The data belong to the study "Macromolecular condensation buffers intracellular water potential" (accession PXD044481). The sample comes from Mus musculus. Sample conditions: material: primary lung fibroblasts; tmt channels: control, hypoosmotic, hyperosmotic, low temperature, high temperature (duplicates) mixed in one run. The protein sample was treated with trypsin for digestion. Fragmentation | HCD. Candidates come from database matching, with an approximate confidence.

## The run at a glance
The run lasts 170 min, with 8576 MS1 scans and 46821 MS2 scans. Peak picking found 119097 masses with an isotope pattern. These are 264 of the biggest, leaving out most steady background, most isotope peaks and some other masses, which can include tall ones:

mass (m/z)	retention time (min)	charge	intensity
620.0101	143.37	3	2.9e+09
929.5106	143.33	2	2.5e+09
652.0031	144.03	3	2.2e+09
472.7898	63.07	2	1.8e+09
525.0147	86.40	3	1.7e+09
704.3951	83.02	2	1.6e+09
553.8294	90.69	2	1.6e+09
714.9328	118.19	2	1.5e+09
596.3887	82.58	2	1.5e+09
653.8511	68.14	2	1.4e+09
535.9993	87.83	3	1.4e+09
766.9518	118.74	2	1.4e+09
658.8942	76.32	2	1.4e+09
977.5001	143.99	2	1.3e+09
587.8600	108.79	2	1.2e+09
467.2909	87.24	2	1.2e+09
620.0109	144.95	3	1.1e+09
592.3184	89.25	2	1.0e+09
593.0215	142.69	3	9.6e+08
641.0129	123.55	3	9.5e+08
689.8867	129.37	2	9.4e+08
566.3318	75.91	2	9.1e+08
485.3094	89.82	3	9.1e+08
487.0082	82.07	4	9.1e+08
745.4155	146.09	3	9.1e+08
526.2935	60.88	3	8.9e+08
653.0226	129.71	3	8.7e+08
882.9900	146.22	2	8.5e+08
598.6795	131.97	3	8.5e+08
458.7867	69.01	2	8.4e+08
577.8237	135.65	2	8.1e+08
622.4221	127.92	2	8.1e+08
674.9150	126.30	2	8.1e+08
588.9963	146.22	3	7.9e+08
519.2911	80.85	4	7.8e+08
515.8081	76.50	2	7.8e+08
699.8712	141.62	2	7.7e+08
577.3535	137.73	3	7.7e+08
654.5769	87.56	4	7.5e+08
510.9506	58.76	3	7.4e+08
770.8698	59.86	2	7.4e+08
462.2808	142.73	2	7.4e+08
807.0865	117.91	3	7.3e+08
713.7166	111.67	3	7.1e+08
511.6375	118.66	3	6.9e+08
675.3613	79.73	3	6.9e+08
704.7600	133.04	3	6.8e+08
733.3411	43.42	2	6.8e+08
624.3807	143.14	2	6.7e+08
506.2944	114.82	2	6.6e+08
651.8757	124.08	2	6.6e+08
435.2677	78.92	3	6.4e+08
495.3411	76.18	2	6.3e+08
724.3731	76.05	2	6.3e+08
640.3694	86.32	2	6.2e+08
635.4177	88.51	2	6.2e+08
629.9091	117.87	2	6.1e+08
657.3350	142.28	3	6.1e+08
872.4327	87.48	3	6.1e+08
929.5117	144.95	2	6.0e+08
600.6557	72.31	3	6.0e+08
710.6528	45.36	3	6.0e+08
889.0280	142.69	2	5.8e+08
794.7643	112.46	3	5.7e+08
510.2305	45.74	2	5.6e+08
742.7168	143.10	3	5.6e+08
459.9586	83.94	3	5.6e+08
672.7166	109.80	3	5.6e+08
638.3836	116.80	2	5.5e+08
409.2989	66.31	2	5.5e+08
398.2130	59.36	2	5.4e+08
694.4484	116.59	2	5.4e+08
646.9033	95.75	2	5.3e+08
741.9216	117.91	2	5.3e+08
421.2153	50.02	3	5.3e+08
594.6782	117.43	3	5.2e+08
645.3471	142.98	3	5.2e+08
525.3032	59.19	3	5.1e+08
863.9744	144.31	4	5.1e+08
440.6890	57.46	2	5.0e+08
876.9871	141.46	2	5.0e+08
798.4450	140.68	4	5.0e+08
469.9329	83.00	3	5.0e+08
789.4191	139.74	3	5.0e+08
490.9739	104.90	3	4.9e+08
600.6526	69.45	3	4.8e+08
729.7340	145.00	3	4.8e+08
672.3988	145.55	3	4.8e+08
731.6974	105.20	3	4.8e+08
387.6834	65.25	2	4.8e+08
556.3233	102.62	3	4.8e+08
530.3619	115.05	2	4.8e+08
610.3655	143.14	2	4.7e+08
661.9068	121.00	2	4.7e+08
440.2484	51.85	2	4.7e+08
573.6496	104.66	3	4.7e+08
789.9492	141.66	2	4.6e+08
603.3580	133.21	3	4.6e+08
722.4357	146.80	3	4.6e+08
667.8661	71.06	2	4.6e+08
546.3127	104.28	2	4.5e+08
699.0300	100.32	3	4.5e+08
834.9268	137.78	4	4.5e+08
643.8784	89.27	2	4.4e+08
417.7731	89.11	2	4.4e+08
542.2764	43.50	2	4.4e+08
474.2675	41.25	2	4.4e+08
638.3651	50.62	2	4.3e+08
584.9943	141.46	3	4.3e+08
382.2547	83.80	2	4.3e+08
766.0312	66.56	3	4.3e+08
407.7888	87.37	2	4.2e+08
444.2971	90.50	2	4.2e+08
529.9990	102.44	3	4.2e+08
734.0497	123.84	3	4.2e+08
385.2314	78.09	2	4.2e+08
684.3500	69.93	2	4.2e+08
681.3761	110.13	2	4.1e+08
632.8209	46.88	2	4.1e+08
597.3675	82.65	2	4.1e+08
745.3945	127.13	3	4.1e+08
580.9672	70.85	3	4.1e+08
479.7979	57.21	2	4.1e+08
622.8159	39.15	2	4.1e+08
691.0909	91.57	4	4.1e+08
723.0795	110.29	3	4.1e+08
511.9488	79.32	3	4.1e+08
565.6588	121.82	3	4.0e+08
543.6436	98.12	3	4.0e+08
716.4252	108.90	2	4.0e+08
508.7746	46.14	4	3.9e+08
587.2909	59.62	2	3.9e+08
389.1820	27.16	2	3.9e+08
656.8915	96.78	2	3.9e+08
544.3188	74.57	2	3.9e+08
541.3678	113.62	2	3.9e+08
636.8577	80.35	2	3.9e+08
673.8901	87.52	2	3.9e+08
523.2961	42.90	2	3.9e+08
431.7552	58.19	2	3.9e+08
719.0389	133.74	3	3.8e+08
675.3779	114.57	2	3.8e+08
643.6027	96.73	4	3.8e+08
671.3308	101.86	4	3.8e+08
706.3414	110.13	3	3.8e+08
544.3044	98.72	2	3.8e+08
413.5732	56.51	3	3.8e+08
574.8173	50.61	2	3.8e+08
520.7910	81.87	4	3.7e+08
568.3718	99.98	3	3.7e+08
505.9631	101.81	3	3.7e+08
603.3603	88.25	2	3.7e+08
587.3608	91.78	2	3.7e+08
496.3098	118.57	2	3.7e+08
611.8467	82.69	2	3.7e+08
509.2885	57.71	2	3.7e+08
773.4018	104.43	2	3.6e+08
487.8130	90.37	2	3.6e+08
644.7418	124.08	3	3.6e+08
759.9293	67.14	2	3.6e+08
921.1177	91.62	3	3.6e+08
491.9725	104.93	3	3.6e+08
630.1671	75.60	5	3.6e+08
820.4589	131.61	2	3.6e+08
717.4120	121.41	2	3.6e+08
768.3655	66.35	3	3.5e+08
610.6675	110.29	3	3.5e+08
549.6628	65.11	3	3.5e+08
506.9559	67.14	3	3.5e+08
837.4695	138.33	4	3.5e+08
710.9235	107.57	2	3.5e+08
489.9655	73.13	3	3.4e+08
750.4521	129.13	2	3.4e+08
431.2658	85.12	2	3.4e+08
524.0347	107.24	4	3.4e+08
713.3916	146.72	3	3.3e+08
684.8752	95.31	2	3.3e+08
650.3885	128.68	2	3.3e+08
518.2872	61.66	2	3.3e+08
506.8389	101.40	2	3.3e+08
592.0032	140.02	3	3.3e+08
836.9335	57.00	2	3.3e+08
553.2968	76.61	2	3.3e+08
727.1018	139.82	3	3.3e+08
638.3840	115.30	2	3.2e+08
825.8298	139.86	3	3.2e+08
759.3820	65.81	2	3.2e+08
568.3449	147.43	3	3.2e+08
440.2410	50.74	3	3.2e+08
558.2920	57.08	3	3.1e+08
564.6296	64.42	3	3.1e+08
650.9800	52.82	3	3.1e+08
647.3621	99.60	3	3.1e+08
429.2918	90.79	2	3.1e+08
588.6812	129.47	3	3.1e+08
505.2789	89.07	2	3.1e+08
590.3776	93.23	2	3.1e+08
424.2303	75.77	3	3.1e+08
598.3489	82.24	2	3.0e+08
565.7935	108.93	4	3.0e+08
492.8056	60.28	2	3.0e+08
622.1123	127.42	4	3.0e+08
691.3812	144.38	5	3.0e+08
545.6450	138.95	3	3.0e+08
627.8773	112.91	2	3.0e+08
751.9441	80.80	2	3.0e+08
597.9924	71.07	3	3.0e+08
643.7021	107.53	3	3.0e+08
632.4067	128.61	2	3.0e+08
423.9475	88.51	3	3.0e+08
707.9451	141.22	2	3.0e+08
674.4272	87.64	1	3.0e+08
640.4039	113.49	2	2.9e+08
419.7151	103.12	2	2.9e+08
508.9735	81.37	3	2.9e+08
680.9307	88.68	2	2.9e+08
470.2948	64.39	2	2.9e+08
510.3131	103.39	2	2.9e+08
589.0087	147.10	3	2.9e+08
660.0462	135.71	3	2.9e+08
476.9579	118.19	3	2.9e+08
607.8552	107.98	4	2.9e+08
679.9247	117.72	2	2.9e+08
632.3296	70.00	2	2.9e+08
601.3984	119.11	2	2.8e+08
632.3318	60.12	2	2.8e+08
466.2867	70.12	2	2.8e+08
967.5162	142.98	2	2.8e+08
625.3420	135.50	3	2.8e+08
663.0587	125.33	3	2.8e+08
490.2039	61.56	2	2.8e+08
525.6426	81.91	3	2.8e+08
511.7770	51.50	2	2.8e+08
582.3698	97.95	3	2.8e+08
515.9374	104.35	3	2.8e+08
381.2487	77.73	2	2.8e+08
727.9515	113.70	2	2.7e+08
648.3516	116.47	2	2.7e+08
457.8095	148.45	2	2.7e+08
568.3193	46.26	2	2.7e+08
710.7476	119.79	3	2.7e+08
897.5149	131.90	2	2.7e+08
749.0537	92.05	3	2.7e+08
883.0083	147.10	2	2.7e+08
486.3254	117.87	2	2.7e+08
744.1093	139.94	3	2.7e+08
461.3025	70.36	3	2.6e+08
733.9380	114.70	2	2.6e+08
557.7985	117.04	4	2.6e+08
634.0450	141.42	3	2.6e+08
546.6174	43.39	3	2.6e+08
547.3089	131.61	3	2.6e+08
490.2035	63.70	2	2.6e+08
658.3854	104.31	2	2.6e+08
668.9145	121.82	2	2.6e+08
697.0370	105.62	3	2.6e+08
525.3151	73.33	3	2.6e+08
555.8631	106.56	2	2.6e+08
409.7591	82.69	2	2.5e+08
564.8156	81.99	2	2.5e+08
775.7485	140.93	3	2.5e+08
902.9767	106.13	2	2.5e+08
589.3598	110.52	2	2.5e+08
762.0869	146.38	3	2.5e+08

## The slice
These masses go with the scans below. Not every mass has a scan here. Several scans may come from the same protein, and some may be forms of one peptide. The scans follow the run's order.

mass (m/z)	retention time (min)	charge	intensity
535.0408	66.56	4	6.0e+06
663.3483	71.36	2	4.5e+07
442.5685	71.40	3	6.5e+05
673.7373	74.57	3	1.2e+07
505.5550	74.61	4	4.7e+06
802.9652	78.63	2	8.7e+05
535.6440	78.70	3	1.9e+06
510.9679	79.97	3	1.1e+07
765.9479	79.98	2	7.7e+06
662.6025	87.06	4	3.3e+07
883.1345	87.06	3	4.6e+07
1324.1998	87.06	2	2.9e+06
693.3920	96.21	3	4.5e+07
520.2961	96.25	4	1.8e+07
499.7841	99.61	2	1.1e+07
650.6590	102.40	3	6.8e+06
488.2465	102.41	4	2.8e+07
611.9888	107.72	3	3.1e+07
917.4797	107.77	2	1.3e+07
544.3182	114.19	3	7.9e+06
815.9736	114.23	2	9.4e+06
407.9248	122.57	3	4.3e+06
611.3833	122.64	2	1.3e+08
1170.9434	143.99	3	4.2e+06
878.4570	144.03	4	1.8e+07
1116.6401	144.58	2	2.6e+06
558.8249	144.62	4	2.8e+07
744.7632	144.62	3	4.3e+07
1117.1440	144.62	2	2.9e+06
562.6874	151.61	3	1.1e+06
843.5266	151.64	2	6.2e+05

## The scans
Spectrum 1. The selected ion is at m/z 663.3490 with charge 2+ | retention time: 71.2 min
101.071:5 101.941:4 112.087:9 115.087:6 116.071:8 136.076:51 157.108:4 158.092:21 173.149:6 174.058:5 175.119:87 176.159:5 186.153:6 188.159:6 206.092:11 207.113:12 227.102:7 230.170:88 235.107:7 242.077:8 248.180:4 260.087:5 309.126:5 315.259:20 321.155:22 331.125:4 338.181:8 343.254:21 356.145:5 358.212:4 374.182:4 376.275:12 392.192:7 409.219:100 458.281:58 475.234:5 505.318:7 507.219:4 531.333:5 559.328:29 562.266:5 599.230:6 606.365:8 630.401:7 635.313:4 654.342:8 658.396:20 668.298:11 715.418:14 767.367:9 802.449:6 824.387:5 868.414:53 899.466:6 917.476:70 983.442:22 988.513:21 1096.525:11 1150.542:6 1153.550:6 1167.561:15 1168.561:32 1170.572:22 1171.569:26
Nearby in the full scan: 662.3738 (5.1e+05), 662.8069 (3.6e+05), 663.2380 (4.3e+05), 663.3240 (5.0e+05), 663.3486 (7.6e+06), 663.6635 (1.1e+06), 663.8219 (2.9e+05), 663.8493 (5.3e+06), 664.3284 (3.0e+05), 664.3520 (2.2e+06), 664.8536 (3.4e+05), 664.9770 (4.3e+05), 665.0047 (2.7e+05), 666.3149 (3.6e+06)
ID: [+229.1629]-LDTVGSDAYR - near certain
From: Prostaglandin F2 receptor negative regulator (Ptgfrn, Q9WV91)
Peak annotations: {"y3": 409.22, "intact tag": 230.17, "y1": 175.12, "b7": 917.48, "b2": 458.28, "y8": 868.41, "immonium Y": 136.08, "b3": 559.33, "y9": 983.44, "y2-NH3": 321.16, "b1": 343.25, "y1-NH3": 158.09, "b8": 988.51, "a1": 315.26, "b4": 658.40, "b5": 715.42, "internal AY-CO": 207.11, "y6": 668.30, "immonium R-NH3": 112.09, "y7": 767.37, "y2": 338.18, "internal GSD-H2O": 242.08, "p-H2O^2": 654.34, "a4": 630.40, "internal AY": 235.11, "y3-NH3": 392.19, "b6": 802.45, "b7-H2O": 899.47, "internal GSD": 260.09, "a3": 531.33, "internal GSDA": 331.13, "y1-H2O": 157.11, "y4-NH3": 507.22}

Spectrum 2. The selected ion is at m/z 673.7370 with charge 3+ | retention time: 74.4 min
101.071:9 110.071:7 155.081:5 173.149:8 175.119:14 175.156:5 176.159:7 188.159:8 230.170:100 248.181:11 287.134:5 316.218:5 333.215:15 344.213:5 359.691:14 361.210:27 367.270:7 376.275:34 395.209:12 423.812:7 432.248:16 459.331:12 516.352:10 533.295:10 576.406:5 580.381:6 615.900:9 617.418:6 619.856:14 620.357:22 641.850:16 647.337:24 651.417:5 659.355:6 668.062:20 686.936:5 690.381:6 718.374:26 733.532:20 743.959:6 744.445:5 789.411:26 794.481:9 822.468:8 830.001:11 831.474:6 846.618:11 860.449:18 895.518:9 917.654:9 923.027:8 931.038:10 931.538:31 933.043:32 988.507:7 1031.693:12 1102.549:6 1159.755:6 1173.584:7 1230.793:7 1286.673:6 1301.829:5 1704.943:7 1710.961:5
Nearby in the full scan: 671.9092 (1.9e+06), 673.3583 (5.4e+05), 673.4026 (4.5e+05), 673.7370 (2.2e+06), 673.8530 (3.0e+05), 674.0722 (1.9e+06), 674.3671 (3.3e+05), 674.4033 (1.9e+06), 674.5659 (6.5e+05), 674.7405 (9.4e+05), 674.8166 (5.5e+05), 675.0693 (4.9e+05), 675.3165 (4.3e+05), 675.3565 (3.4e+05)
ID: [+229.1629]-MATNAAAQNAIK[+229.1629]K[+229.1629] - near certain
From: Talin-1 (Tln1, P26039)
Peak annotations: {"intact tag": 230.17, "y1": 376.28, "b1": 361.21, "b6": 789.41, "b5": 718.37, "b4": 647.34, "y2": 733.53, "p-NH3^3": 668.06, "b7": 860.45, "b2": 432.25, "a1": 333.22, "y5": 1031.69, "y4^2": 459.33, "y12^2": 830.00, "y3": 846.62, "y5^2": 516.35, "b3": 533.30, "y4": 917.65, "y11^2": 794.48, "immonium Q": 101.07, "y7^2": 615.90, "b12^2": 822.47, "y2^2": 367.27, "b8": 988.51, "b10": 1173.58, "y3^2": 423.81, "y7": 1230.79, "y6": 1159.76, "y10^2": 743.96, "y6^2": 580.38, "b11": 1286.67, "b9": 1102.55, "a5": 690.38, "y8": 1301.83, "y9^2": 686.94, "y8^2": 651.42, "internal ATN": 287.13}

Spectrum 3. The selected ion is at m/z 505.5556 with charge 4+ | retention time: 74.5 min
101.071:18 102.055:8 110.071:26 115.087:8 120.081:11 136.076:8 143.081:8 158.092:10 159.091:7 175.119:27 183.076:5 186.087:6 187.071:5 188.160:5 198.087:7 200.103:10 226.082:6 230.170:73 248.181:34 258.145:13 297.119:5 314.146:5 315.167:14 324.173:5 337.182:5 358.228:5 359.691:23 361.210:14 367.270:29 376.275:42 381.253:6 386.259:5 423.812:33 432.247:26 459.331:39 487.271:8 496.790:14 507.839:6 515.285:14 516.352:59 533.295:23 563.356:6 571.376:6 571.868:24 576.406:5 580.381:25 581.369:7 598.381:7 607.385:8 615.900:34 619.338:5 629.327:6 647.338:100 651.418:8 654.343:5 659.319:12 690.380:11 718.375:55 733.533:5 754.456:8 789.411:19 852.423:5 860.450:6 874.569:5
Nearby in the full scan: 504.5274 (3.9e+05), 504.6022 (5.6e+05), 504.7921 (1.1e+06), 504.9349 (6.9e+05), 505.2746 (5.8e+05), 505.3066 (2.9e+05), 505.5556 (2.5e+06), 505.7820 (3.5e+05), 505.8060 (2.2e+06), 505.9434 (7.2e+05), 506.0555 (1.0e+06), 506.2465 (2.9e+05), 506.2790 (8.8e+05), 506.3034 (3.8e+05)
The same neutral mass as scan 2, at another charge and at about the same time. Shared peaks include that scan's y2, y2^2, y3^2, y4^2, y5^2, y6^2, y7^2 and y8^2.
ID: [+229.1629]-MATNAAAQNAIK[+229.1629]K[+229.1629] - near certain
From: Talin-1 (Tln1, P26039)
Peak annotations: {"b4": 647.34, "intact tag": 230.17, "y5^2": 516.35, "b5": 718.38, "y1": 376.28, "y4^2": 459.33, "y7^2": 615.90, "y3^2": 423.81, "y2^2": 367.27, "b2": 432.25, "y6^2": 580.38, "y6-NH3^2": 571.87, "b3": 533.30, "b6": 789.41, "immonium Q": 101.07, "b1": 361.21, "b3-H2O": 515.29, "a5": 690.38, "internal AQ": 200.10, "internal NA-CO": 158.09, "internal AA": 143.08, "y7-NH3^2": 607.39, "y8^2": 651.42, "internal AA-CO": 115.09, "internal NA": 186.09, "b4-H2O": 629.33, "b7": 860.45, "y5-NH3^2": 507.84, "y2": 733.53, "internal AQN": 314.15}

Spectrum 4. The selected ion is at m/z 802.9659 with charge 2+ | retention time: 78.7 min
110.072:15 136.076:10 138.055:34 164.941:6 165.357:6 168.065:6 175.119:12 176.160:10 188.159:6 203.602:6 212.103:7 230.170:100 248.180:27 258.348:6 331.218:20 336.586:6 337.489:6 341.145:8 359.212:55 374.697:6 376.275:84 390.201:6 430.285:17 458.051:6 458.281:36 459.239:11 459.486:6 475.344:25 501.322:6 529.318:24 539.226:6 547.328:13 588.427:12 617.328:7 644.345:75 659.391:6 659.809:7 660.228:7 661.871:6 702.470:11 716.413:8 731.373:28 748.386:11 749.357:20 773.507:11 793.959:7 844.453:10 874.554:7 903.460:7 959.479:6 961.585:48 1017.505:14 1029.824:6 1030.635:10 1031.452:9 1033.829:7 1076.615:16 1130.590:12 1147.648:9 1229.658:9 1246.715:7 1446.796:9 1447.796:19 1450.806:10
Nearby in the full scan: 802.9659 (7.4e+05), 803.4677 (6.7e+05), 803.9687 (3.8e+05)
ID: [+229.1629]-EVAN[+0.9840]STANLVK[+229.1629] - near certain
From: Talin-1 (Tln1, P26039) (or a close relative)
Peak annotations: {"intact tag": 230.17, "y1": 376.28, "b4": 644.35, "b1": 359.21, "y7": 961.59, "b2": 458.28, "b5": 731.37, "y2": 475.34, "b3": 529.32, "a1": 331.22, "a2": 430.29, "y8": 1076.62, "b8": 1017.51, "b9": 1130.59, "y3": 588.43, "y4": 702.47, "y5": 773.51, "b10": 1229.66, "y9": 1147.65, "y10": 1246.72, "b7": 903.46, "p-H2O^2": 793.96, "y6": 874.55, "a3": 501.32}

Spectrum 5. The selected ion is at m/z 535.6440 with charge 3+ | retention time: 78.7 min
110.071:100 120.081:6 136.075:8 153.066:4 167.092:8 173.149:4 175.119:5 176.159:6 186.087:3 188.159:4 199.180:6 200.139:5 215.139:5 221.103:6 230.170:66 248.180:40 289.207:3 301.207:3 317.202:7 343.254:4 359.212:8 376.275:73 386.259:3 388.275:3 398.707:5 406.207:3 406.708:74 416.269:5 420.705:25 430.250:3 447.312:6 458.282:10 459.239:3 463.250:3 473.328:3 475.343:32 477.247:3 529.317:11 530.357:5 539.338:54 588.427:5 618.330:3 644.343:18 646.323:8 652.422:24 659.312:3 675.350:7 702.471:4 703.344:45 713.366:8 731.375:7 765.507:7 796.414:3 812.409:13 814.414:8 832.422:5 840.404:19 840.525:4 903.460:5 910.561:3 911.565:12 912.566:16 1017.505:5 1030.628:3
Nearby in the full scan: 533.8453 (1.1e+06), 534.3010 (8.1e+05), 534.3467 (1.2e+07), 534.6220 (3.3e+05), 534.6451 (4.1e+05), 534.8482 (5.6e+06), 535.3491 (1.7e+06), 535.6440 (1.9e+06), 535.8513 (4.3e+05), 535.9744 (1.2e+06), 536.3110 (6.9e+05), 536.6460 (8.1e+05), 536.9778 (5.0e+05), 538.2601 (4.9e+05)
The same neutral mass as scan 4, at another charge and at about the same time. Shared peaks include that scan's b4, b5, b7, b8, y1, y2, y3 and y4.
ID: [+229.1629]-EVAN[+0.9840]STANLVK[+229.1629] - near certain
From: Talin-1 (Tln1, P26039) (or a close relative)
Peak annotations: {"y1": 376.28, "intact tag": 230.17, "y2": 475.34, "b4": 644.34, "b3": 529.32, "b2": 458.28, "b6-H2O": 814.41, "b5-H2O": 713.37, "b1": 359.21, "b5": 731.38, "b6": 832.42, "b8": 1017.51, "y3": 588.43, "b7": 903.46, "y4": 702.47}

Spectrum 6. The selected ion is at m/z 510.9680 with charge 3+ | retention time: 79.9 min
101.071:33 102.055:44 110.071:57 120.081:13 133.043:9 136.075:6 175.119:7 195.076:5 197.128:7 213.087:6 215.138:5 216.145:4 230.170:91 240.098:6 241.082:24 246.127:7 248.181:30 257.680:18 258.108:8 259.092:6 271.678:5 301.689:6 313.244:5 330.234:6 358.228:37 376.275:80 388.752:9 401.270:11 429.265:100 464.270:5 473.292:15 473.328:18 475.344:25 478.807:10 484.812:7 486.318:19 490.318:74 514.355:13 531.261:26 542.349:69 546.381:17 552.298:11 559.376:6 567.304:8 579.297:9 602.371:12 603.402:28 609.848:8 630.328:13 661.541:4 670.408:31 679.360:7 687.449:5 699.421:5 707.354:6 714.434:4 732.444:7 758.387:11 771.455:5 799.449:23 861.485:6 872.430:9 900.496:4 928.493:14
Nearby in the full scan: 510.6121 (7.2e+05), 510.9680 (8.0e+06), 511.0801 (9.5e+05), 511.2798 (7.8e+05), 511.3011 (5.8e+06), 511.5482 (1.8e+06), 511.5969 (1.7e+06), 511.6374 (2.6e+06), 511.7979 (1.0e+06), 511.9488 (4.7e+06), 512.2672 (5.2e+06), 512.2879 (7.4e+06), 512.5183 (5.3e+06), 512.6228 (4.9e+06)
ID: [+229.1629]-QAIQEELNK[+229.1629] - near certain
From: Serine/threonine-protein kinase MRCK alpha (Cdc42bpa, Q3UU96)
Peak annotations: {"b2": 429.27, "intact tag": 230.17, "y1": 376.28, "y2": 490.32, "b3": 542.35, "immonium E": 102.06, "b1": 358.23, "immonium Q": 101.07, "b4": 670.41, "y3": 603.40, "internal EE-H2O": 241.08, "b5": 799.45, "y2-NH3": 473.29, "b6": 928.49, "a3": 514.36, "a2": 401.27, "internal QE": 258.11, "y4": 732.44, "internal EE": 259.09, "a1": 330.23, "internal QE-H2O": 240.10, "y5": 861.49, "a5": 771.46, "y4-H2O": 714.43, "a6": 900.50}

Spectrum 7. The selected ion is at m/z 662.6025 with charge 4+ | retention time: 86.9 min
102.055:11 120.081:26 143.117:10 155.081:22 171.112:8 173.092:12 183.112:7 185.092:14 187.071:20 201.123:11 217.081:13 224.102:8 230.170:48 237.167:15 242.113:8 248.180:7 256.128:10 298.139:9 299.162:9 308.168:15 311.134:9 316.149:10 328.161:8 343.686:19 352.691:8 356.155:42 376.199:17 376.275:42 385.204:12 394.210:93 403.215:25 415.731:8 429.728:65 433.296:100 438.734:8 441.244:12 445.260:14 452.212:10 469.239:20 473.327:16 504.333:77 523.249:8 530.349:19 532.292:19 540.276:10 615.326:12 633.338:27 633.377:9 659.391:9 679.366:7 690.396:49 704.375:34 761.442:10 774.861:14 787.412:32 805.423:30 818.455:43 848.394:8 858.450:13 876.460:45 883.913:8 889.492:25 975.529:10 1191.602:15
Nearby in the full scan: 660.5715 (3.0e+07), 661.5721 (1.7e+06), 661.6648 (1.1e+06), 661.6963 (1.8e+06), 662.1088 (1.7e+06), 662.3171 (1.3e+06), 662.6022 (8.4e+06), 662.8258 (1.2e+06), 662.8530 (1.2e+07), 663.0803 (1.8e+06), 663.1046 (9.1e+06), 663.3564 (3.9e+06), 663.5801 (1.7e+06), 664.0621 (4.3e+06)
ID: [+229.1629]-SGASTATAVTDVPSGNLAGAGEAGK[+229.1629] - near certain
From: Coronin-1B (Coro1b, Q9WUM3)
Peak annotations: {"y2": 433.30, "y3": 504.33, "y5": 690.40, "intact tag": 230.17, "b8": 876.46, "y7": 818.46, "internal PSGN": 356.16, "y1": 376.28, "b6": 704.38, "b7-H2O": 787.41, "b7": 805.42, "b5": 633.34, "y8": 889.49, "internal TA-H2O": 155.08, "internal PSGNL": 469.24, "internal GE": 187.07, "b4": 532.29, "b11": 1191.60, "b3": 445.26, "internal PS": 185.09, "internal TD": 217.08, "b8-H2O": 858.45, "b5-H2O": 615.33, "internal TA": 173.09, "immonium E": 102.06, "internal VT": 201.12, "internal VTD": 316.15, "internal AV-CO": 143.12, "internal PSGNLA": 540.28, "b9": 975.53, "y4": 633.38, "internal VTD-H2O": 298.14, "internal PSG": 242.11, "internal PSG-H2O": 224.10, "internal AV": 171.11, "internal VT-H2O": 183.11, "y13^2": 679.37}

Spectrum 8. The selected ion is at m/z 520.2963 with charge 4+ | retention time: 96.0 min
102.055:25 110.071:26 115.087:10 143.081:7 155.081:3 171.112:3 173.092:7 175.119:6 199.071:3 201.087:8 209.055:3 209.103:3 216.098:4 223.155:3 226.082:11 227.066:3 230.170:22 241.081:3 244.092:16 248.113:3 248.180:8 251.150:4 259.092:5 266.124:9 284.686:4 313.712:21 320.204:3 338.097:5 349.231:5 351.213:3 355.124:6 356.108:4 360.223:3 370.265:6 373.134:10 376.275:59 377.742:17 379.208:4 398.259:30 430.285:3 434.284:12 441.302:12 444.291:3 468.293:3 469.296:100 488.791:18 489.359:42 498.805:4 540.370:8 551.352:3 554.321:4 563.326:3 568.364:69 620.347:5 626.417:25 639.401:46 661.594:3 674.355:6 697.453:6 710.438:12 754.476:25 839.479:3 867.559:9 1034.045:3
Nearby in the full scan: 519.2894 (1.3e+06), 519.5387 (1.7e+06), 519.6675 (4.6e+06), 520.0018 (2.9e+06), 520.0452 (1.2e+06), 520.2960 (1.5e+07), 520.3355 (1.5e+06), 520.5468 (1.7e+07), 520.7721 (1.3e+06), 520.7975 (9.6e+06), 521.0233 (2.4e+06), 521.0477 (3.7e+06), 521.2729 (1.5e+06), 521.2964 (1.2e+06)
ID: [+229.1629]-PAAVAAENEEIGAHIK[+229.1629] - near certain
From: Talin-1 (Tln1, P26039)
Peak annotations: {"b3": 469.30, "b4": 568.36, "y1": 376.28, "b5": 639.40, "y2": 489.36, "b2": 398.26, "immonium H": 110.07, "immonium E": 102.06, "y3": 626.42, "y5": 754.48, "intact tag": 230.17, "y3^2": 313.71, "y5^2": 377.74, "internal EN": 244.09, "b6": 710.44, "y6^2": 434.28, "a3": 441.30, "internal EN-H2O": 226.08, "internal ENE": 373.13, "internal AA-CO": 115.09, "internal GAH": 266.12, "y6": 867.56, "internal AE": 201.09, "a4": 540.37, "internal AA": 143.08, "internal AE-CO": 173.09, "y4": 697.45, "a2": 370.27, "internal ENE-H2O": 355.12, "y4^2": 349.23, "y9^2": 620.35, "internal EE": 259.09, "internal IGAH": 379.21, "internal EN-CO": 216.10, "y7^2": 498.81, "y8-H2O^2": 554.32, "internal HI": 251.15, "internal HI-CO": 223.16, "y8^2": 563.33, "internal EE-H2O": 241.08, "internal AH": 209.10, "b7": 839.48, "internal AV": 171.11}

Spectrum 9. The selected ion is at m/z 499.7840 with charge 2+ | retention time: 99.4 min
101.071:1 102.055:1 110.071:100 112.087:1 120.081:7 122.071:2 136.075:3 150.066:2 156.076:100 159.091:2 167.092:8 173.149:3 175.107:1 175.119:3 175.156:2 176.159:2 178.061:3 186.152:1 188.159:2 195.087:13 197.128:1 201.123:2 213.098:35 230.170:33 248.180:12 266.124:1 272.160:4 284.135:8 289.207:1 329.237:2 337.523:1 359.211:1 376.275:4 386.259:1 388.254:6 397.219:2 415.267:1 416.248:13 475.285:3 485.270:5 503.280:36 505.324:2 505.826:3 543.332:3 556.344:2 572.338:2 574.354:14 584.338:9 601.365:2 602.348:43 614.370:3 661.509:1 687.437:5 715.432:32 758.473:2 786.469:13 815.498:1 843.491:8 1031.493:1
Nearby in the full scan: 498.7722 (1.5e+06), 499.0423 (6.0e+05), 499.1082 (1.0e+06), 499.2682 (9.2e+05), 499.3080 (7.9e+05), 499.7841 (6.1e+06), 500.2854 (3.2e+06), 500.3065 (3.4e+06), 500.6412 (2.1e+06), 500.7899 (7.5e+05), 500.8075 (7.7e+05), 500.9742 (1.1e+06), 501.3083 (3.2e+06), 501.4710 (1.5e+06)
ID: [+229.1629]-WSVLAGH - near certain
From: Talin-1 (Tln1, P26039) (or a close relative)
Peak annotations: {"immonium H": 110.07, "y1": 156.08, "b3": 602.35, "b2": 503.28, "y2": 213.10, "intact tag": 230.17, "b4": 715.43, "a3": 574.35, "b1": 416.25, "b5": 786.47, "y2-H2O": 195.09, "b3-H2O": 584.34, "b6": 843.49, "y3": 284.14, "a1": 388.25, "b2-H2O": 485.27, "a4": 687.44, "a2": 475.29, "immonium W": 159.09, "y4": 397.22, "a5": 758.47, "y3-H2O": 266.12, "a6": 815.50}

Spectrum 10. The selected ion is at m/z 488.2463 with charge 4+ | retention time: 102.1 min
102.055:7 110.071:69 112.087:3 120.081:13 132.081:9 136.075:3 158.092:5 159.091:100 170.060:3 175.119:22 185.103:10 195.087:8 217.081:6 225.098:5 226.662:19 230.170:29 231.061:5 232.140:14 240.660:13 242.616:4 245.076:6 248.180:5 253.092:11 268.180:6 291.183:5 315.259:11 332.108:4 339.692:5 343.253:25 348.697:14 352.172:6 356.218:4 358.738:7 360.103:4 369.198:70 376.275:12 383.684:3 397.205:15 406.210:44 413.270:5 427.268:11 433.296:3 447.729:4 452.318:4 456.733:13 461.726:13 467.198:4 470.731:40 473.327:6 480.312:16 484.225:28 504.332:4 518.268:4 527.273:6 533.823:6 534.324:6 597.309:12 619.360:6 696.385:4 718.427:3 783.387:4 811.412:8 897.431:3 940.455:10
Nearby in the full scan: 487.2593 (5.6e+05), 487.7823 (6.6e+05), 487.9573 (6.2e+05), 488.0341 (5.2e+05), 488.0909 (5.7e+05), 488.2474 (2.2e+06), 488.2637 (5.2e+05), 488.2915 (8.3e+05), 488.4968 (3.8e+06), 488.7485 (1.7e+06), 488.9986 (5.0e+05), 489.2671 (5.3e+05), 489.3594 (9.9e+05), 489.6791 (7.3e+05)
ID: [+229.1629]-LHTDDELNWLDHGR - near certain
From: Talin-1 (Tln1, P26039)
Peak annotations: {"immonium W": 159.09, "y3": 369.20, "immonium H": 110.07, "b5^2": 406.21, "b6^2": 470.73, "intact tag": 230.17, "y4": 484.23, "b1": 343.25, "y1": 175.12, "b2": 480.31, "b5-H2O^2": 397.21, "y2": 232.14, "b4^2": 348.70, "b2^2": 240.66, "b6-H2O^2": 461.73, "y5": 597.31, "a1": 315.26, "internal DH": 253.09, "b6": 940.46, "y3^2": 185.10, "b5": 811.41, "internal HG": 195.09, "immonium E": 102.06, "y3-NH3": 352.17, "b7^2": 527.27, "internal DE": 245.08, "internal TD": 217.08, "b4-H2O^2": 339.69, "internal DH-CO": 225.10, "b3^2": 291.18, "internal DD": 231.06, "y1-NH3": 158.09, "a2": 452.32, "internal TDD": 332.11, "internal DDE": 360.10, "y6": 783.39, "b4": 696.39, "b7-H2O^2": 518.27, "y4^2": 242.62, "y4-NH3": 467.20, "y6-NH3^2": 383.68, "y7": 897.43, "immonium R-NH3": 112.09}

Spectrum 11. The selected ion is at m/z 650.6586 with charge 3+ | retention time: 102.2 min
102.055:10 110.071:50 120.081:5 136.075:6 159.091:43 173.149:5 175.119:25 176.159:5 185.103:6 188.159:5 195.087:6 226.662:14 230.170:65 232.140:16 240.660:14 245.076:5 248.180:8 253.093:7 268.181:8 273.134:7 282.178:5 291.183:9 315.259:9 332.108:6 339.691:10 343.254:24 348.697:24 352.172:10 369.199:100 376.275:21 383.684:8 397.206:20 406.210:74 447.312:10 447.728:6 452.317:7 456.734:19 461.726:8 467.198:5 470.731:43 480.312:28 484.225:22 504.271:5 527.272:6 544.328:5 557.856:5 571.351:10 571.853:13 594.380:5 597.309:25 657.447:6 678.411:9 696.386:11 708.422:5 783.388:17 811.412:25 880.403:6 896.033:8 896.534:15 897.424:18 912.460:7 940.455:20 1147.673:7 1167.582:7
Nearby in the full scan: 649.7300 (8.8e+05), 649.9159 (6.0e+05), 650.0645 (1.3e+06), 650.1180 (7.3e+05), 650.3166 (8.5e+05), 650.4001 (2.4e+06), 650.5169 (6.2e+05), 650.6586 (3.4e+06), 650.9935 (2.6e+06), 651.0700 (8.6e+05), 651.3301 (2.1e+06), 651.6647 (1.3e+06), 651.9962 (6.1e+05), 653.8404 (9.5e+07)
Same neutral mass as scan 10, at another charge and at about the same time. Recurring here: that scan's y1, y2, y3, y3^2, y4, y5, y6 and y7.
ID: [+229.1629]-LHTDDELNWLDHGR - near certain
From: Talin-1 (Tln1, P26039)
Peak annotations: {"y3": 369.20, "b5^2": 406.21, "intact tag": 230.17, "immonium H": 110.07, "b6^2": 470.73, "immonium W": 159.09, "b2": 480.31, "y1": 175.12, "b5": 811.41, "y5": 597.31, "b1": 343.25, "b4^2": 348.70, "y4": 484.23, "b5-H2O^2": 397.21, "b6": 940.46, "y7": 897.42, "y6": 783.39, "y2": 232.14, "b2^2": 240.66, "b4": 696.39, "immonium E": 102.06, "y3-NH3": 352.17, "b4-H2O^2": 339.69, "b3^2": 291.18, "a1": 315.26, "y6-NH3^2": 383.68, "b6-H2O^2": 461.73, "internal DH": 253.09, "b8": 1167.58, "a6": 912.46, "a2": 452.32, "y7-NH3": 880.40, "internal HG": 195.09, "b7^2": 527.27, "internal TDD": 332.11, "y3^2": 185.10, "internal DE": 245.08, "b3-H2O^2": 282.18, "y4-NH3": 467.20}

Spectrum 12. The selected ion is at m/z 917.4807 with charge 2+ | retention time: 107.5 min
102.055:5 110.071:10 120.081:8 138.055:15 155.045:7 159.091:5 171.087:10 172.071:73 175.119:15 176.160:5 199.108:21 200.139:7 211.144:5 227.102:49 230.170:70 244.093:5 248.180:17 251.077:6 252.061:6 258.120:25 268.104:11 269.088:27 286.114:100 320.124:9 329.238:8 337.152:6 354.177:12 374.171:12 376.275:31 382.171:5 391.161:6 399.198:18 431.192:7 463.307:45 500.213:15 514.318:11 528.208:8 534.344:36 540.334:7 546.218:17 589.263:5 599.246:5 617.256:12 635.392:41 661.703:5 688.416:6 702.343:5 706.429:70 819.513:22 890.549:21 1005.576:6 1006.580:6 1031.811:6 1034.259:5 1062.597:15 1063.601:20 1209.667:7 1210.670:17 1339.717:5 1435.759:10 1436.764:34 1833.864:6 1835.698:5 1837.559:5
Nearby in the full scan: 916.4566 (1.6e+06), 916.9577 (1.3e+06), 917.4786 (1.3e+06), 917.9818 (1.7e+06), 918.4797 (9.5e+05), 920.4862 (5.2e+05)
ID: NGNLPEFGDAIATASK[+229.1629] - near certain
From: Talin-1 (Tln1, P26039)
Peak annotations: {"b3": 286.11, "b2": 172.07, "y5": 706.43, "intact tag": 230.17, "internal PE": 227.10, "y2": 463.31, "y4": 635.39, "y3": 534.34, "y1": 376.28, "b3-NH3": 269.09, "a3": 258.12, "y6": 819.51, "internal PE-CO": 199.11, "y7": 890.55, "b4": 399.20, "internal PEFGD": 546.22, "y9": 1062.60, "internal PEF": 374.17, "internal PEFGDA": 617.26, "b3-H2O": 268.10, "y12": 1435.76, "internal FGD": 320.12, "immonium F": 120.08, "b2-NH3": 155.05, "y10": 1209.67, "internal PEFG": 431.19, "y5-H2O": 688.42, "internal FGDA": 391.16, "y8 M+1": 1006.58, "y8": 1005.58, "b4-NH3": 382.17, "internal LP": 211.14, "immonium E": 102.06, "internal GDA": 244.09}

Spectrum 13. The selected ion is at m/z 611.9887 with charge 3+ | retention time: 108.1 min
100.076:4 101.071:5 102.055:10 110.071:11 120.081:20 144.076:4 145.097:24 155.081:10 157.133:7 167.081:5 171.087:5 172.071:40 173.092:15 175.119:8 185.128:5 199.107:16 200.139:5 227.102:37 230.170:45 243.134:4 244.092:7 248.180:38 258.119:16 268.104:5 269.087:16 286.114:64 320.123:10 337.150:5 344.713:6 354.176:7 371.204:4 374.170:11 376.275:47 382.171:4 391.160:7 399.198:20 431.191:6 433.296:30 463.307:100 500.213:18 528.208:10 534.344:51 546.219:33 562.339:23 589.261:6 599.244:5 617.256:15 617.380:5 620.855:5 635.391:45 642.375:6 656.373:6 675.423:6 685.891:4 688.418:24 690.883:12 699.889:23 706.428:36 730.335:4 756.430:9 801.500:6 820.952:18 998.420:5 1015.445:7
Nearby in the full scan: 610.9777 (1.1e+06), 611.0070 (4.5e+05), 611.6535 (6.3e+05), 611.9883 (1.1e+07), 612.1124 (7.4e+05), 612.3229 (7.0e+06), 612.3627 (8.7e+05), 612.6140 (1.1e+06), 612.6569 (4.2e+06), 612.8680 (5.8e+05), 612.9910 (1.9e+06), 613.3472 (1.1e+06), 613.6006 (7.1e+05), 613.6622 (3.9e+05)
The same neutral mass as scan 12, in a different charge state. The peaks in common include that scan's b2, b3, b4, y1, y2, y3, y4 and y5.
ID: NGNLPEFGDAIATASK[+229.1629] - near certain
From: Talin-1 (Tln1, P26039)
Peak annotations: {"y2": 463.31, "b3": 286.11, "y3": 534.34, "y1": 376.28, "y4": 635.39, "intact tag": 230.17, "b2": 172.07, "internal PE": 227.10, "y5": 706.43, "internal PEFGD": 546.22, "internal AT-CO": 145.10, "y5-H2O": 688.42, "immonium F": 120.08, "b4": 399.20, "internal PE-CO": 199.11, "a3": 258.12, "b3-NH3": 269.09, "internal PEFGDA": 617.26, "internal AT": 173.09, "internal PEF": 374.17, "internal FGD": 320.12, "internal AT-H2O": 155.08, "immonium E": 102.06, "internal FGDA": 391.16, "internal AI-CO": 157.13, "b10": 1015.45, "internal GDA": 244.09, "y6-H2O": 801.50, "y5-H2O^2": 344.71, "internal PEFG": 431.19, "internal AI": 185.13, "b10-NH3": 998.42, "b3-H2O": 268.10, "y4-H2O": 617.38, "b4-NH3": 382.17, "a2": 144.08, "a4": 371.20}

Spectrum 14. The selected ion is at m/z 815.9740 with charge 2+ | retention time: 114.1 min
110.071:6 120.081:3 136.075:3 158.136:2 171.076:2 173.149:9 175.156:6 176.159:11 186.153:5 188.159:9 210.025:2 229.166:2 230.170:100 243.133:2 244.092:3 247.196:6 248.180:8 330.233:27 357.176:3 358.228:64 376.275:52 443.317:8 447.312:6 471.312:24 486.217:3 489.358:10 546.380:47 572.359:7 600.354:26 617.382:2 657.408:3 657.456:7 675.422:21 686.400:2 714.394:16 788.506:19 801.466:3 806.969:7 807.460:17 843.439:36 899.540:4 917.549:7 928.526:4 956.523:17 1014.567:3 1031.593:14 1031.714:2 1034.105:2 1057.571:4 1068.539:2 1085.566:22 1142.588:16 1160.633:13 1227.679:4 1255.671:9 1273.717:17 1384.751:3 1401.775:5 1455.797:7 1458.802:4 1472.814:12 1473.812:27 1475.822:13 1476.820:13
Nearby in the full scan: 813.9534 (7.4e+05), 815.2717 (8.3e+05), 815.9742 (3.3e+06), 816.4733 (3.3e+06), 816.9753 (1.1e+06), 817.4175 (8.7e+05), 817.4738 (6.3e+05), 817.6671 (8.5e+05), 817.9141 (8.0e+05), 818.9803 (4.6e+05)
ID: [+229.1629]-QLENELEGLK[+229.1629] - near certain
From: Serine/threonine-protein kinase MRCK alpha (Cdc42bpa, Q3UU96)
Peak annotations: {"intact tag": 230.17, "b1": 358.23, "y1": 376.28, "y3": 546.38, "b5": 843.44, "a1": 330.23, "b3": 600.35, "b2": 471.31, "b7": 1085.57, "y4": 675.42, "y5": 788.51, "b6": 956.52, "p-NH3^2": 807.46, "y9": 1273.72, "b8": 1142.59, "b4": 714.39, "y7": 1031.59, "y8": 1160.63, "y2": 489.36, "b9": 1255.67, "a2": 443.32, "y6": 917.55, "a3": 572.36, "p-H2O^2": 806.97, "y6-H2O": 899.54, "a6": 928.53, "a7": 1057.57, "a9": 1227.68, "internal LENE": 486.22, "y7-NH3": 1014.57, "internal EN": 244.09, "y4-H2O": 657.41, "internal LEN": 357.18, "a4": 686.40, "b7-NH3": 1068.54, "internal LE": 243.13}

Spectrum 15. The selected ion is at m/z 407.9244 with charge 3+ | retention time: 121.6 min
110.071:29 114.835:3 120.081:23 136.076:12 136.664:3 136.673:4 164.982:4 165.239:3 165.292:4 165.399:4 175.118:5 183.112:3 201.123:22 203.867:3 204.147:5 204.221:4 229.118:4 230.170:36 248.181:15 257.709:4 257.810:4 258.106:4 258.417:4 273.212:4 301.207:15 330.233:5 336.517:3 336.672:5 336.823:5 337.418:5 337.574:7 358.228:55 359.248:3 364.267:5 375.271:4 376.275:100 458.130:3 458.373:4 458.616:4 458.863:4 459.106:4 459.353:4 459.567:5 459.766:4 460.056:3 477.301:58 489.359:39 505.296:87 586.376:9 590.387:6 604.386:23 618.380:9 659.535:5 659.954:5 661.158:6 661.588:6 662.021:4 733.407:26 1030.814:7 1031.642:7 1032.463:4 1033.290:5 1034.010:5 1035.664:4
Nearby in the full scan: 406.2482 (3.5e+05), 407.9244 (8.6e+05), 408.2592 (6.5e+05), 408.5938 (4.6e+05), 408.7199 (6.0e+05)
ID: [+229.1629]-AGFLDLK[+229.1629] - near certain
From: Talin-1 (Tln1, P26039)
Peak annotations: {"y1": 376.28, "b3": 505.30, "a3": 477.30, "b2": 358.23, "y2": 489.36, "intact tag": 230.17, "b5": 733.41, "y3": 604.39, "immonium F": 120.08, "internal LD-CO": 201.12, "b1": 301.21, "y3-H2O": 586.38, "b4": 618.38, "a4": 590.39, "a2": 330.23, "a1": 273.21, "internal LD": 229.12, "y1-NH3": 359.25}

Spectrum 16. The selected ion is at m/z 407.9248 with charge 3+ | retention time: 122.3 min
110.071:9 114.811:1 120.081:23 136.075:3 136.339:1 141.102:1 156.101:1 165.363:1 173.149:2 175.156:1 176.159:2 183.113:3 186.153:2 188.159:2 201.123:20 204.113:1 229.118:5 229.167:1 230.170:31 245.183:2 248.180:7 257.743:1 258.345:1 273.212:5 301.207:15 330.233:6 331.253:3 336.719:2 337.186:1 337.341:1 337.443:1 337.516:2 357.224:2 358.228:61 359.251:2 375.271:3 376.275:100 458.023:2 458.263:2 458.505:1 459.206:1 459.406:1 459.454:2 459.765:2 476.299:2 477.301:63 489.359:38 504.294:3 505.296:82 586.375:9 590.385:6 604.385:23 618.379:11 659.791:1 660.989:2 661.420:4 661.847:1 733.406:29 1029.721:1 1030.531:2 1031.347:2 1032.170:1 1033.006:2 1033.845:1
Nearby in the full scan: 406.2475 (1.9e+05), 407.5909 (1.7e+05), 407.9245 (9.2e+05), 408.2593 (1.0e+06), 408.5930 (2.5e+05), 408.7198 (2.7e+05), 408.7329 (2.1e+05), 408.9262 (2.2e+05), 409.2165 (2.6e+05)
The same precursor as scan 15. Shared peaks include that scan's b1, b2, b3, b4, b5, y1, y2 and y3.
ID: [+229.1629]-AGFLDLK[+229.1629] - very likely
From: Talin-1 (Tln1, P26039)
Peak annotations: {"y1": 376.28, "b3": 505.30, "a3": 477.30, "b2": 358.23, "y2": 489.36, "intact tag": 230.17, "b5": 733.41, "immonium F": 120.08, "y3": 604.39, "internal LD-CO": 201.12, "b1": 301.21, "b4": 618.38, "y3-H2O": 586.38, "a2": 330.23, "a4": 590.39, "internal LD": 229.12, "a1": 273.21, "y1-NH3": 359.25, "y2^2": 245.18}

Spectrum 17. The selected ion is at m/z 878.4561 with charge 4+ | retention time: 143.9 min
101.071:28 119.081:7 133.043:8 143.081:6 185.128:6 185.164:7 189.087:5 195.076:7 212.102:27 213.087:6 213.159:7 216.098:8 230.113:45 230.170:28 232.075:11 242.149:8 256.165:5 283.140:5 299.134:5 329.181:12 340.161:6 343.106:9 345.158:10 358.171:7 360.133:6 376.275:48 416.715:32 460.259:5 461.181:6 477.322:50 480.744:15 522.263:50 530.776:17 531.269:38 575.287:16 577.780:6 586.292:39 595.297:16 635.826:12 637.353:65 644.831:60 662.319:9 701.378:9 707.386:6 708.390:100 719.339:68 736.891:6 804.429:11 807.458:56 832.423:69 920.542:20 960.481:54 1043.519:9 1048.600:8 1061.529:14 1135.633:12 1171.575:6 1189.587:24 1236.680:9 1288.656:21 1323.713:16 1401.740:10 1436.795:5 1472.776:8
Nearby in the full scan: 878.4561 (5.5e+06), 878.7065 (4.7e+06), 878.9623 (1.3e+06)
ID: [+229.1629]-TEDSGLQTQVIAAATQC[+57.0215]ALSTSQLVAC[+57.0215]TK[+229.1629] - near certain
From: Talin-1 (Tln1, P26039)
Peak annotations: {"y4": 708.39, "b6": 832.42, "b5": 719.34, "y3": 637.35, "y5": 807.46, "b7": 960.48, "y2": 477.32, "y1": 376.28, "internal QT": 230.11, "immonium Q": 101.07, "intact tag": 230.17, "internal QT-H2O": 212.10, "b9": 1189.59, "b10": 1288.66, "y6": 920.54, "b3": 575.29, "y10": 1323.71, "b8": 1061.53, "internal TQV": 329.18, "y8": 1135.63, "a6": 804.43, "internal C[+57.0215]A": 232.08, "internal C[+57.0215]AL": 345.16, "b11": 1401.74, "b8-H2O": 1043.52, "y9": 1236.68, "b4": 662.32, "internal SQ": 216.10, "immonium C(cam)": 133.04, "y7": 1048.60, "internal LQ": 242.15, "b12": 1472.78, "internal QTQ": 358.17, "internal VI": 213.16, "internal VI-CO": 185.16, "internal IA": 185.13, "internal QTQ-H2O": 340.16, "internal ATQC[+57.0215]": 461.18, "internal AA": 143.08, "internal QC[+57.0215]A": 360.13, "b9-H2O": 1171.58, "internal ST": 189.09, "y11": 1436.80, "internal IAA": 256.17, "b2": 460.26}

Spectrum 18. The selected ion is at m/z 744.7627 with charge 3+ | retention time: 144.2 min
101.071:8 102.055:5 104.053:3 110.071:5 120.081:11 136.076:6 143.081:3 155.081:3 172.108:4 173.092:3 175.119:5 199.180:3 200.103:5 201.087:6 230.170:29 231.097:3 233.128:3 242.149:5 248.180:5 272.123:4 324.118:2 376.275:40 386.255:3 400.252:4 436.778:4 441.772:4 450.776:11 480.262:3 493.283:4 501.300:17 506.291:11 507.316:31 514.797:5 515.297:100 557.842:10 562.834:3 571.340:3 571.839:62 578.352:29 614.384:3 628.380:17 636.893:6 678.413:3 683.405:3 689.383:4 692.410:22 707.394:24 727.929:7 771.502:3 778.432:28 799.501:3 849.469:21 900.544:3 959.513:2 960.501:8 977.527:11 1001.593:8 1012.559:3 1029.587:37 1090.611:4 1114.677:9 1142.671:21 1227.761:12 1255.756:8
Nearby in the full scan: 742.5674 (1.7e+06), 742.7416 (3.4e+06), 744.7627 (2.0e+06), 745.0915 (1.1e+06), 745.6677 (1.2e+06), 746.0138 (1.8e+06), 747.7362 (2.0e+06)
ID: [+229.1629]-RVAGSVTELIQAAEAMK[+229.1629] - near certain
From: Talin-1 (Tln1, P26039)
Peak annotations: {"b8^2": 515.30, "b9^2": 571.84, "y1": 376.28, "b8": 1029.59, "y2": 507.32, "y3": 578.35, "intact tag": 230.17, "y5": 778.43, "y4": 707.39, "b11^2": 692.41, "b9": 1142.67, "y6": 849.47, "b10^2": 628.38, "a10": 1227.76, "y7": 977.53, "b7^2": 450.78, "b8-H2O^2": 506.29, "a9": 1114.68, "b10": 1255.76, "a8": 1001.59, "immonium Q": 101.07, "y7-NH3": 960.50, "b12^2": 727.93, "internal AE": 201.09, "immonium E": 102.06, "internal IQ": 242.15, "internal QA": 200.10, "b7-H2O^2": 441.77, "b6^2": 400.25, "y8": 1090.61, "y4-H2O": 689.38, "internal AAE": 272.12, "internal QA-CO": 172.11, "a6": 771.50, "b7": 900.54, "b6": 799.50, "internal AE-CO": 173.09, "b9-H2O^2": 562.83, "internal TE": 231.10, "y7-H2O^2": 480.26, "immonium M": 104.05, "internal AA": 143.08, "b8-NH3": 1012.56, "b5-NH3": 683.41, "y7-H2O": 959.51}

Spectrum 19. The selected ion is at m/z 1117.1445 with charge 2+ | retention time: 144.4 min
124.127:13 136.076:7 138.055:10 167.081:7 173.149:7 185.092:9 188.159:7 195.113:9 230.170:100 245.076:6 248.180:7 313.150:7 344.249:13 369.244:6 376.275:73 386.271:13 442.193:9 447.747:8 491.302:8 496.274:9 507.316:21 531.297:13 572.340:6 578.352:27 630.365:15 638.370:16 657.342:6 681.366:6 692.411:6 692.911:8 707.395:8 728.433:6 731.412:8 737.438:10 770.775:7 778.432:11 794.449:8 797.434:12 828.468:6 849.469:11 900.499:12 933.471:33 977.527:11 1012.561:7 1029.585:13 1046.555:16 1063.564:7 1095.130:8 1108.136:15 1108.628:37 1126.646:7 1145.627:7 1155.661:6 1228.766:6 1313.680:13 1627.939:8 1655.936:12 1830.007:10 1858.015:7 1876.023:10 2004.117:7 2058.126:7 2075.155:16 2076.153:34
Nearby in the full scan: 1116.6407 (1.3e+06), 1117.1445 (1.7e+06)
ID: [+229.1629]-RVAGSVTELIQAAEAMK[+229.1629] at M+1 - near certain
From: Talin-1 (Tln1, P26039)
Peak annotations: {"intact tag": 230.17, "y1": 376.28, "p-NH3^2 M+1": 1108.63, "y3": 578.35, "y2": 507.32, "p-NH3^2": 1108.14, "b8": 1029.59, "b1": 386.27, "y6": 849.47, "y7": 977.53, "y5": 778.43, "y4": 707.40, "b11^2 M+1": 692.91, "b8-NH3": 1012.56, "b11^2": 692.41}

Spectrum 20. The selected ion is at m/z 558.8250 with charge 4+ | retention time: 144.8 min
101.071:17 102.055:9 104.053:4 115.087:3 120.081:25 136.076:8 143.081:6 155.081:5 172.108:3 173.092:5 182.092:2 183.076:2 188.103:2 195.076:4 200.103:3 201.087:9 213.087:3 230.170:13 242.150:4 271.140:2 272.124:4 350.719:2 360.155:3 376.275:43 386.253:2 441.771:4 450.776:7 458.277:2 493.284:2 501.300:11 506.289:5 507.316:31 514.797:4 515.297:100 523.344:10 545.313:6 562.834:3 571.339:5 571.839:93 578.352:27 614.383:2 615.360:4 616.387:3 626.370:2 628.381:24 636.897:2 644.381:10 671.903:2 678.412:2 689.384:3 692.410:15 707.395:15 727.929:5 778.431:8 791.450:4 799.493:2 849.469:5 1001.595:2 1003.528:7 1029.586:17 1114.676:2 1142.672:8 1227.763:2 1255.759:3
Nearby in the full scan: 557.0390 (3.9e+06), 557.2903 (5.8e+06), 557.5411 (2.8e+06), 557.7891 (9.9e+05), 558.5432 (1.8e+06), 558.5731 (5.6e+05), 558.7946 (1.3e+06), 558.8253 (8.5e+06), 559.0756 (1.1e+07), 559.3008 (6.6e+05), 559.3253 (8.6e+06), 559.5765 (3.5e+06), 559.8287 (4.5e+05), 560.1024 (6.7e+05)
Same neutral mass as scan 18, at another charge. Recurring here: that scan's b11^2, b12^2, y1, y2, y3, y4, y5 and y6.
ID: [+229.1629]-RVAGSVTELIQAAEAMK[+229.1629] - near certain
From: Talin-1 (Tln1, P26039)
Peak annotations: {"b8^2": 515.30, "b9^2": 571.84, "y1": 376.28, "y2": 507.32, "y3": 578.35, "b10^2": 628.38, "immonium Q": 101.07, "b8": 1029.59, "y4": 707.40, "b11^2": 692.41, "intact tag": 230.17, "internal AE": 201.09, "immonium E": 102.06, "b9": 1142.67, "y5": 778.43, "b7^2": 450.78, "internal AA": 143.08, "internal AE-CO": 173.09, "y6": 849.47, "b12^2": 727.93, "b8-H2O^2": 506.29, "internal IQ": 242.15, "immonium M": 104.05, "b7-H2O^2": 441.77, "internal AAE": 272.12, "internal QA": 200.10, "internal AA-CO": 115.09, "internal QA-CO": 172.11, "b10": 1255.76, "y4-H2O": 689.38, "b9-H2O^2": 562.83, "a8": 1001.60, "a9": 1114.68, "internal QAA": 271.14, "b6": 799.49, "a10": 1227.76, "b5^2": 350.72, "internal AE-H2O": 183.08}

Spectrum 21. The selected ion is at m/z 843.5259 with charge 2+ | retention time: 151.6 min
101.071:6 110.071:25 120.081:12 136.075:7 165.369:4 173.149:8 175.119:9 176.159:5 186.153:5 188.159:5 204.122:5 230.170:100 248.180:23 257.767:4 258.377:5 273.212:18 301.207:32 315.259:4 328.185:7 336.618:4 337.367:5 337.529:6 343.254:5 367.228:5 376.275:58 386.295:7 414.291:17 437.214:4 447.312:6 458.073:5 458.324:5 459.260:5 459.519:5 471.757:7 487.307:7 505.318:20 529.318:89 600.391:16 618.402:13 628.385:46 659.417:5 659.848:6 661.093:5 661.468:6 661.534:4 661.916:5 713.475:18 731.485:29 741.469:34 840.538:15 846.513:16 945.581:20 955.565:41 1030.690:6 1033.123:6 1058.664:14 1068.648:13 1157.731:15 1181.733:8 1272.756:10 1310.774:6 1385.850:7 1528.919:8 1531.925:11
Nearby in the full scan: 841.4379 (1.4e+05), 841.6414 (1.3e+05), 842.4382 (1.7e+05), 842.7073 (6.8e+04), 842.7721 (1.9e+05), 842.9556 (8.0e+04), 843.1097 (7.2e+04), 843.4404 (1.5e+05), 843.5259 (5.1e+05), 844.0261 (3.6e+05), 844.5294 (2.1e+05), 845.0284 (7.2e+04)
ID: [+229.1629]-ALDVIVDLLEK[+229.1629] - near certain
From: Secernin-3 (Scrn3, Q3TMH2)
Peak annotations: {"intact tag": 230.17, "b3": 529.32, "y1": 376.28, "b4": 628.39, "b7": 955.57, "b5": 741.47, "b1": 301.21, "y4": 731.49, "y6": 945.58, "y2": 505.32, "a1": 273.21, "y4-H2O": 713.48, "b2": 414.29, "y3-H2O": 600.39, "y5": 846.51, "b6": 840.54, "y8": 1157.73, "y7": 1058.66, "y3": 618.40, "b8": 1068.65, "y9": 1272.76, "b9": 1181.73, "a2": 386.30, "internal LDV": 328.19, "y2-H2O": 487.31, "y10": 1385.85, "b10": 1310.77}

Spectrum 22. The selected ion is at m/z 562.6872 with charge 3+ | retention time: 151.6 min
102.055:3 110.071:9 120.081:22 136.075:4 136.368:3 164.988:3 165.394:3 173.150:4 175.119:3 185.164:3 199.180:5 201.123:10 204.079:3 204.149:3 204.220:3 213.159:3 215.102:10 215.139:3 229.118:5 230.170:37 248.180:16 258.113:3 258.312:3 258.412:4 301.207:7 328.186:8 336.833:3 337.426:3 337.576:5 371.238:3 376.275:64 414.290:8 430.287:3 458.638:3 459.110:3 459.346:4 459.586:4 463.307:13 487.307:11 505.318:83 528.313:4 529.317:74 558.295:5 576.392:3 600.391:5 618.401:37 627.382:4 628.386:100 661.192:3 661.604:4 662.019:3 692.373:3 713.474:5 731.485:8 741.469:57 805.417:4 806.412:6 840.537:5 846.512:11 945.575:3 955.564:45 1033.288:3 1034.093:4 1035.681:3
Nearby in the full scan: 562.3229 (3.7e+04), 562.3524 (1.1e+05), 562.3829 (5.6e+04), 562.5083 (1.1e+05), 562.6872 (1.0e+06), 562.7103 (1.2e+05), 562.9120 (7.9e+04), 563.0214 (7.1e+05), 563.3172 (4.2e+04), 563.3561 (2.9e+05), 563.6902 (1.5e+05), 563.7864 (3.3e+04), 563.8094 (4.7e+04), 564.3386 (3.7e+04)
Same neutral mass as scan 21, in a different charge state and at about the same time. Shared peaks include scan 21's b6, b7, y1, y2, y3, y4, y5 and y6.
ID: [+229.1629]-ALDVIVDLLEK[+229.1629] - near certain
From: Secernin-3 (Scrn3, Q3TMH2)
Peak annotations: {"b4": 628.39, "y2": 505.32, "b3": 529.32, "y1": 376.28, "b5": 741.47, "b7": 955.56, "intact tag": 230.17, "y3": 618.40, "y5": 846.51, "y2-H2O": 487.31, "internal DV": 215.10, "internal LD-CO": 201.12, "y4": 731.49, "internal LDV": 328.19, "b2": 414.29, "b1": 301.21, "y3-H2O": 600.39, "b6": 840.54, "internal LD": 229.12, "y4-H2O": 713.47, "immonium E": 102.06, "internal VI": 213.16, "internal VI-CO": 185.16, "y6": 945.58}

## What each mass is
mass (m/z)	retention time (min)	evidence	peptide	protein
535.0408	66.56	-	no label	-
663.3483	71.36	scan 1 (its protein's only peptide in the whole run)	[+229.1629]-LDTVGSDAYR	Ptgfrn (rests on one peptide)
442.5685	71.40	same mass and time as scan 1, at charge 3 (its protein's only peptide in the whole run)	[+229.1629]-LDTVGSDAYR	Ptgfrn (rests on one peptide)
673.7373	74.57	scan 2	[+229.1629]-MATNAAAQNAIK[+229.1629]K[+229.1629]	Tln1
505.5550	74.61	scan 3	[+229.1629]-MATNAAAQNAIK[+229.1629]K[+229.1629]	Tln1
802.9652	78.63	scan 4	[+229.1629]-EVAN[+0.9840]STANLVK[+229.1629]	Tln1 (or a close relative)
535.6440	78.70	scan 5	[+229.1629]-EVAN[+0.9840]STANLVK[+229.1629]	Tln1 (or a close relative)
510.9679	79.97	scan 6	[+229.1629]-QAIQEELNK[+229.1629]	Cdc42bpa
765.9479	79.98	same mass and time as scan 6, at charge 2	[+229.1629]-QAIQEELNK[+229.1629]	Cdc42bpa
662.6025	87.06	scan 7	[+229.1629]-SGASTATAVTDVPSGNLAGAGEAGK[+229.1629]	Coro1b
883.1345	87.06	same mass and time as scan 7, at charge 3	[+229.1629]-SGASTATAVTDVPSGNLAGAGEAGK[+229.1629]	Coro1b
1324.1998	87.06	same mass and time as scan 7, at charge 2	[+229.1629]-SGASTATAVTDVPSGNLAGAGEAGK[+229.1629]	Coro1b
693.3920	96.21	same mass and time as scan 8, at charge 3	[+229.1629]-PAAVAAENEEIGAHIK[+229.1629]	Tln1
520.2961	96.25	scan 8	[+229.1629]-PAAVAAENEEIGAHIK[+229.1629]	Tln1
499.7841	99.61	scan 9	[+229.1629]-WSVLAGH	Tln1 (or a close relative)
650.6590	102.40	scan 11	[+229.1629]-LHTDDELNWLDHGR	Tln1
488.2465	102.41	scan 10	[+229.1629]-LHTDDELNWLDHGR	Tln1
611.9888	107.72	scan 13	NGNLPEFGDAIATASK[+229.1629]	Tln1
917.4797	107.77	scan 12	NGNLPEFGDAIATASK[+229.1629]	Tln1
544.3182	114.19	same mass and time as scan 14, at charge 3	[+229.1629]-QLENELEGLK[+229.1629]	Cdc42bpa
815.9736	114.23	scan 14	[+229.1629]-QLENELEGLK[+229.1629]	Cdc42bpa
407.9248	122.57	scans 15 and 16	[+229.1629]-AGFLDLK[+229.1629]	Tln1
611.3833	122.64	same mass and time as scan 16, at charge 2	[+229.1629]-AGFLDLK[+229.1629]	Tln1
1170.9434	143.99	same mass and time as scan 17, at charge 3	[+229.1629]-TEDSGLQTQVIAAATQC[+57.0215]ALSTSQLVAC[+57.0215]TK[+229.1629]	Tln1
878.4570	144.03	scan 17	[+229.1629]-TEDSGLQTQVIAAATQC[+57.0215]ALSTSQLVAC[+57.0215]TK[+229.1629]	Tln1
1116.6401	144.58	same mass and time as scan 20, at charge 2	[+229.1629]-RVAGSVTELIQAAEAMK[+229.1629]	Tln1
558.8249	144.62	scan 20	[+229.1629]-RVAGSVTELIQAAEAMK[+229.1629]	Tln1
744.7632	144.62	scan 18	[+229.1629]-RVAGSVTELIQAAEAMK[+229.1629]	Tln1
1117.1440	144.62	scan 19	[+229.1629]-RVAGSVTELIQAAEAMK[+229.1629] at M+1	Tln1
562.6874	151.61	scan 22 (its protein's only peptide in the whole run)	[+229.1629]-ALDVIVDLLEK[+229.1629]	Scrn3 (rests on one peptide)
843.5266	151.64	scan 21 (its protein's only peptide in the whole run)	[+229.1629]-ALDVIVDLLEK[+229.1629]	Scrn3 (rests on one peptide)

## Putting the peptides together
- Scans 2, 3, 4, 5, 8, 9, 10, 11, 12, 13, 15, 16, 17, 18, 19 and 20: 9 peptides of Talin-1 (Tln1, P26039). These scans cover residues 165-178, 257-263, 693-721, 899-911, 1416-1431, 1531-1541, 1630-1636, 1902-1917 and 2275-2291 of its 2541 residues. 2 of the peptides could also come from a close relative.
- Scans 6 and 14: 2 peptides of Serine/threonine-protein kinase MRCK alpha (Cdc42bpa, Q3UU96). These scans cover residues 658-667 and 894-902 of its 1719 residues.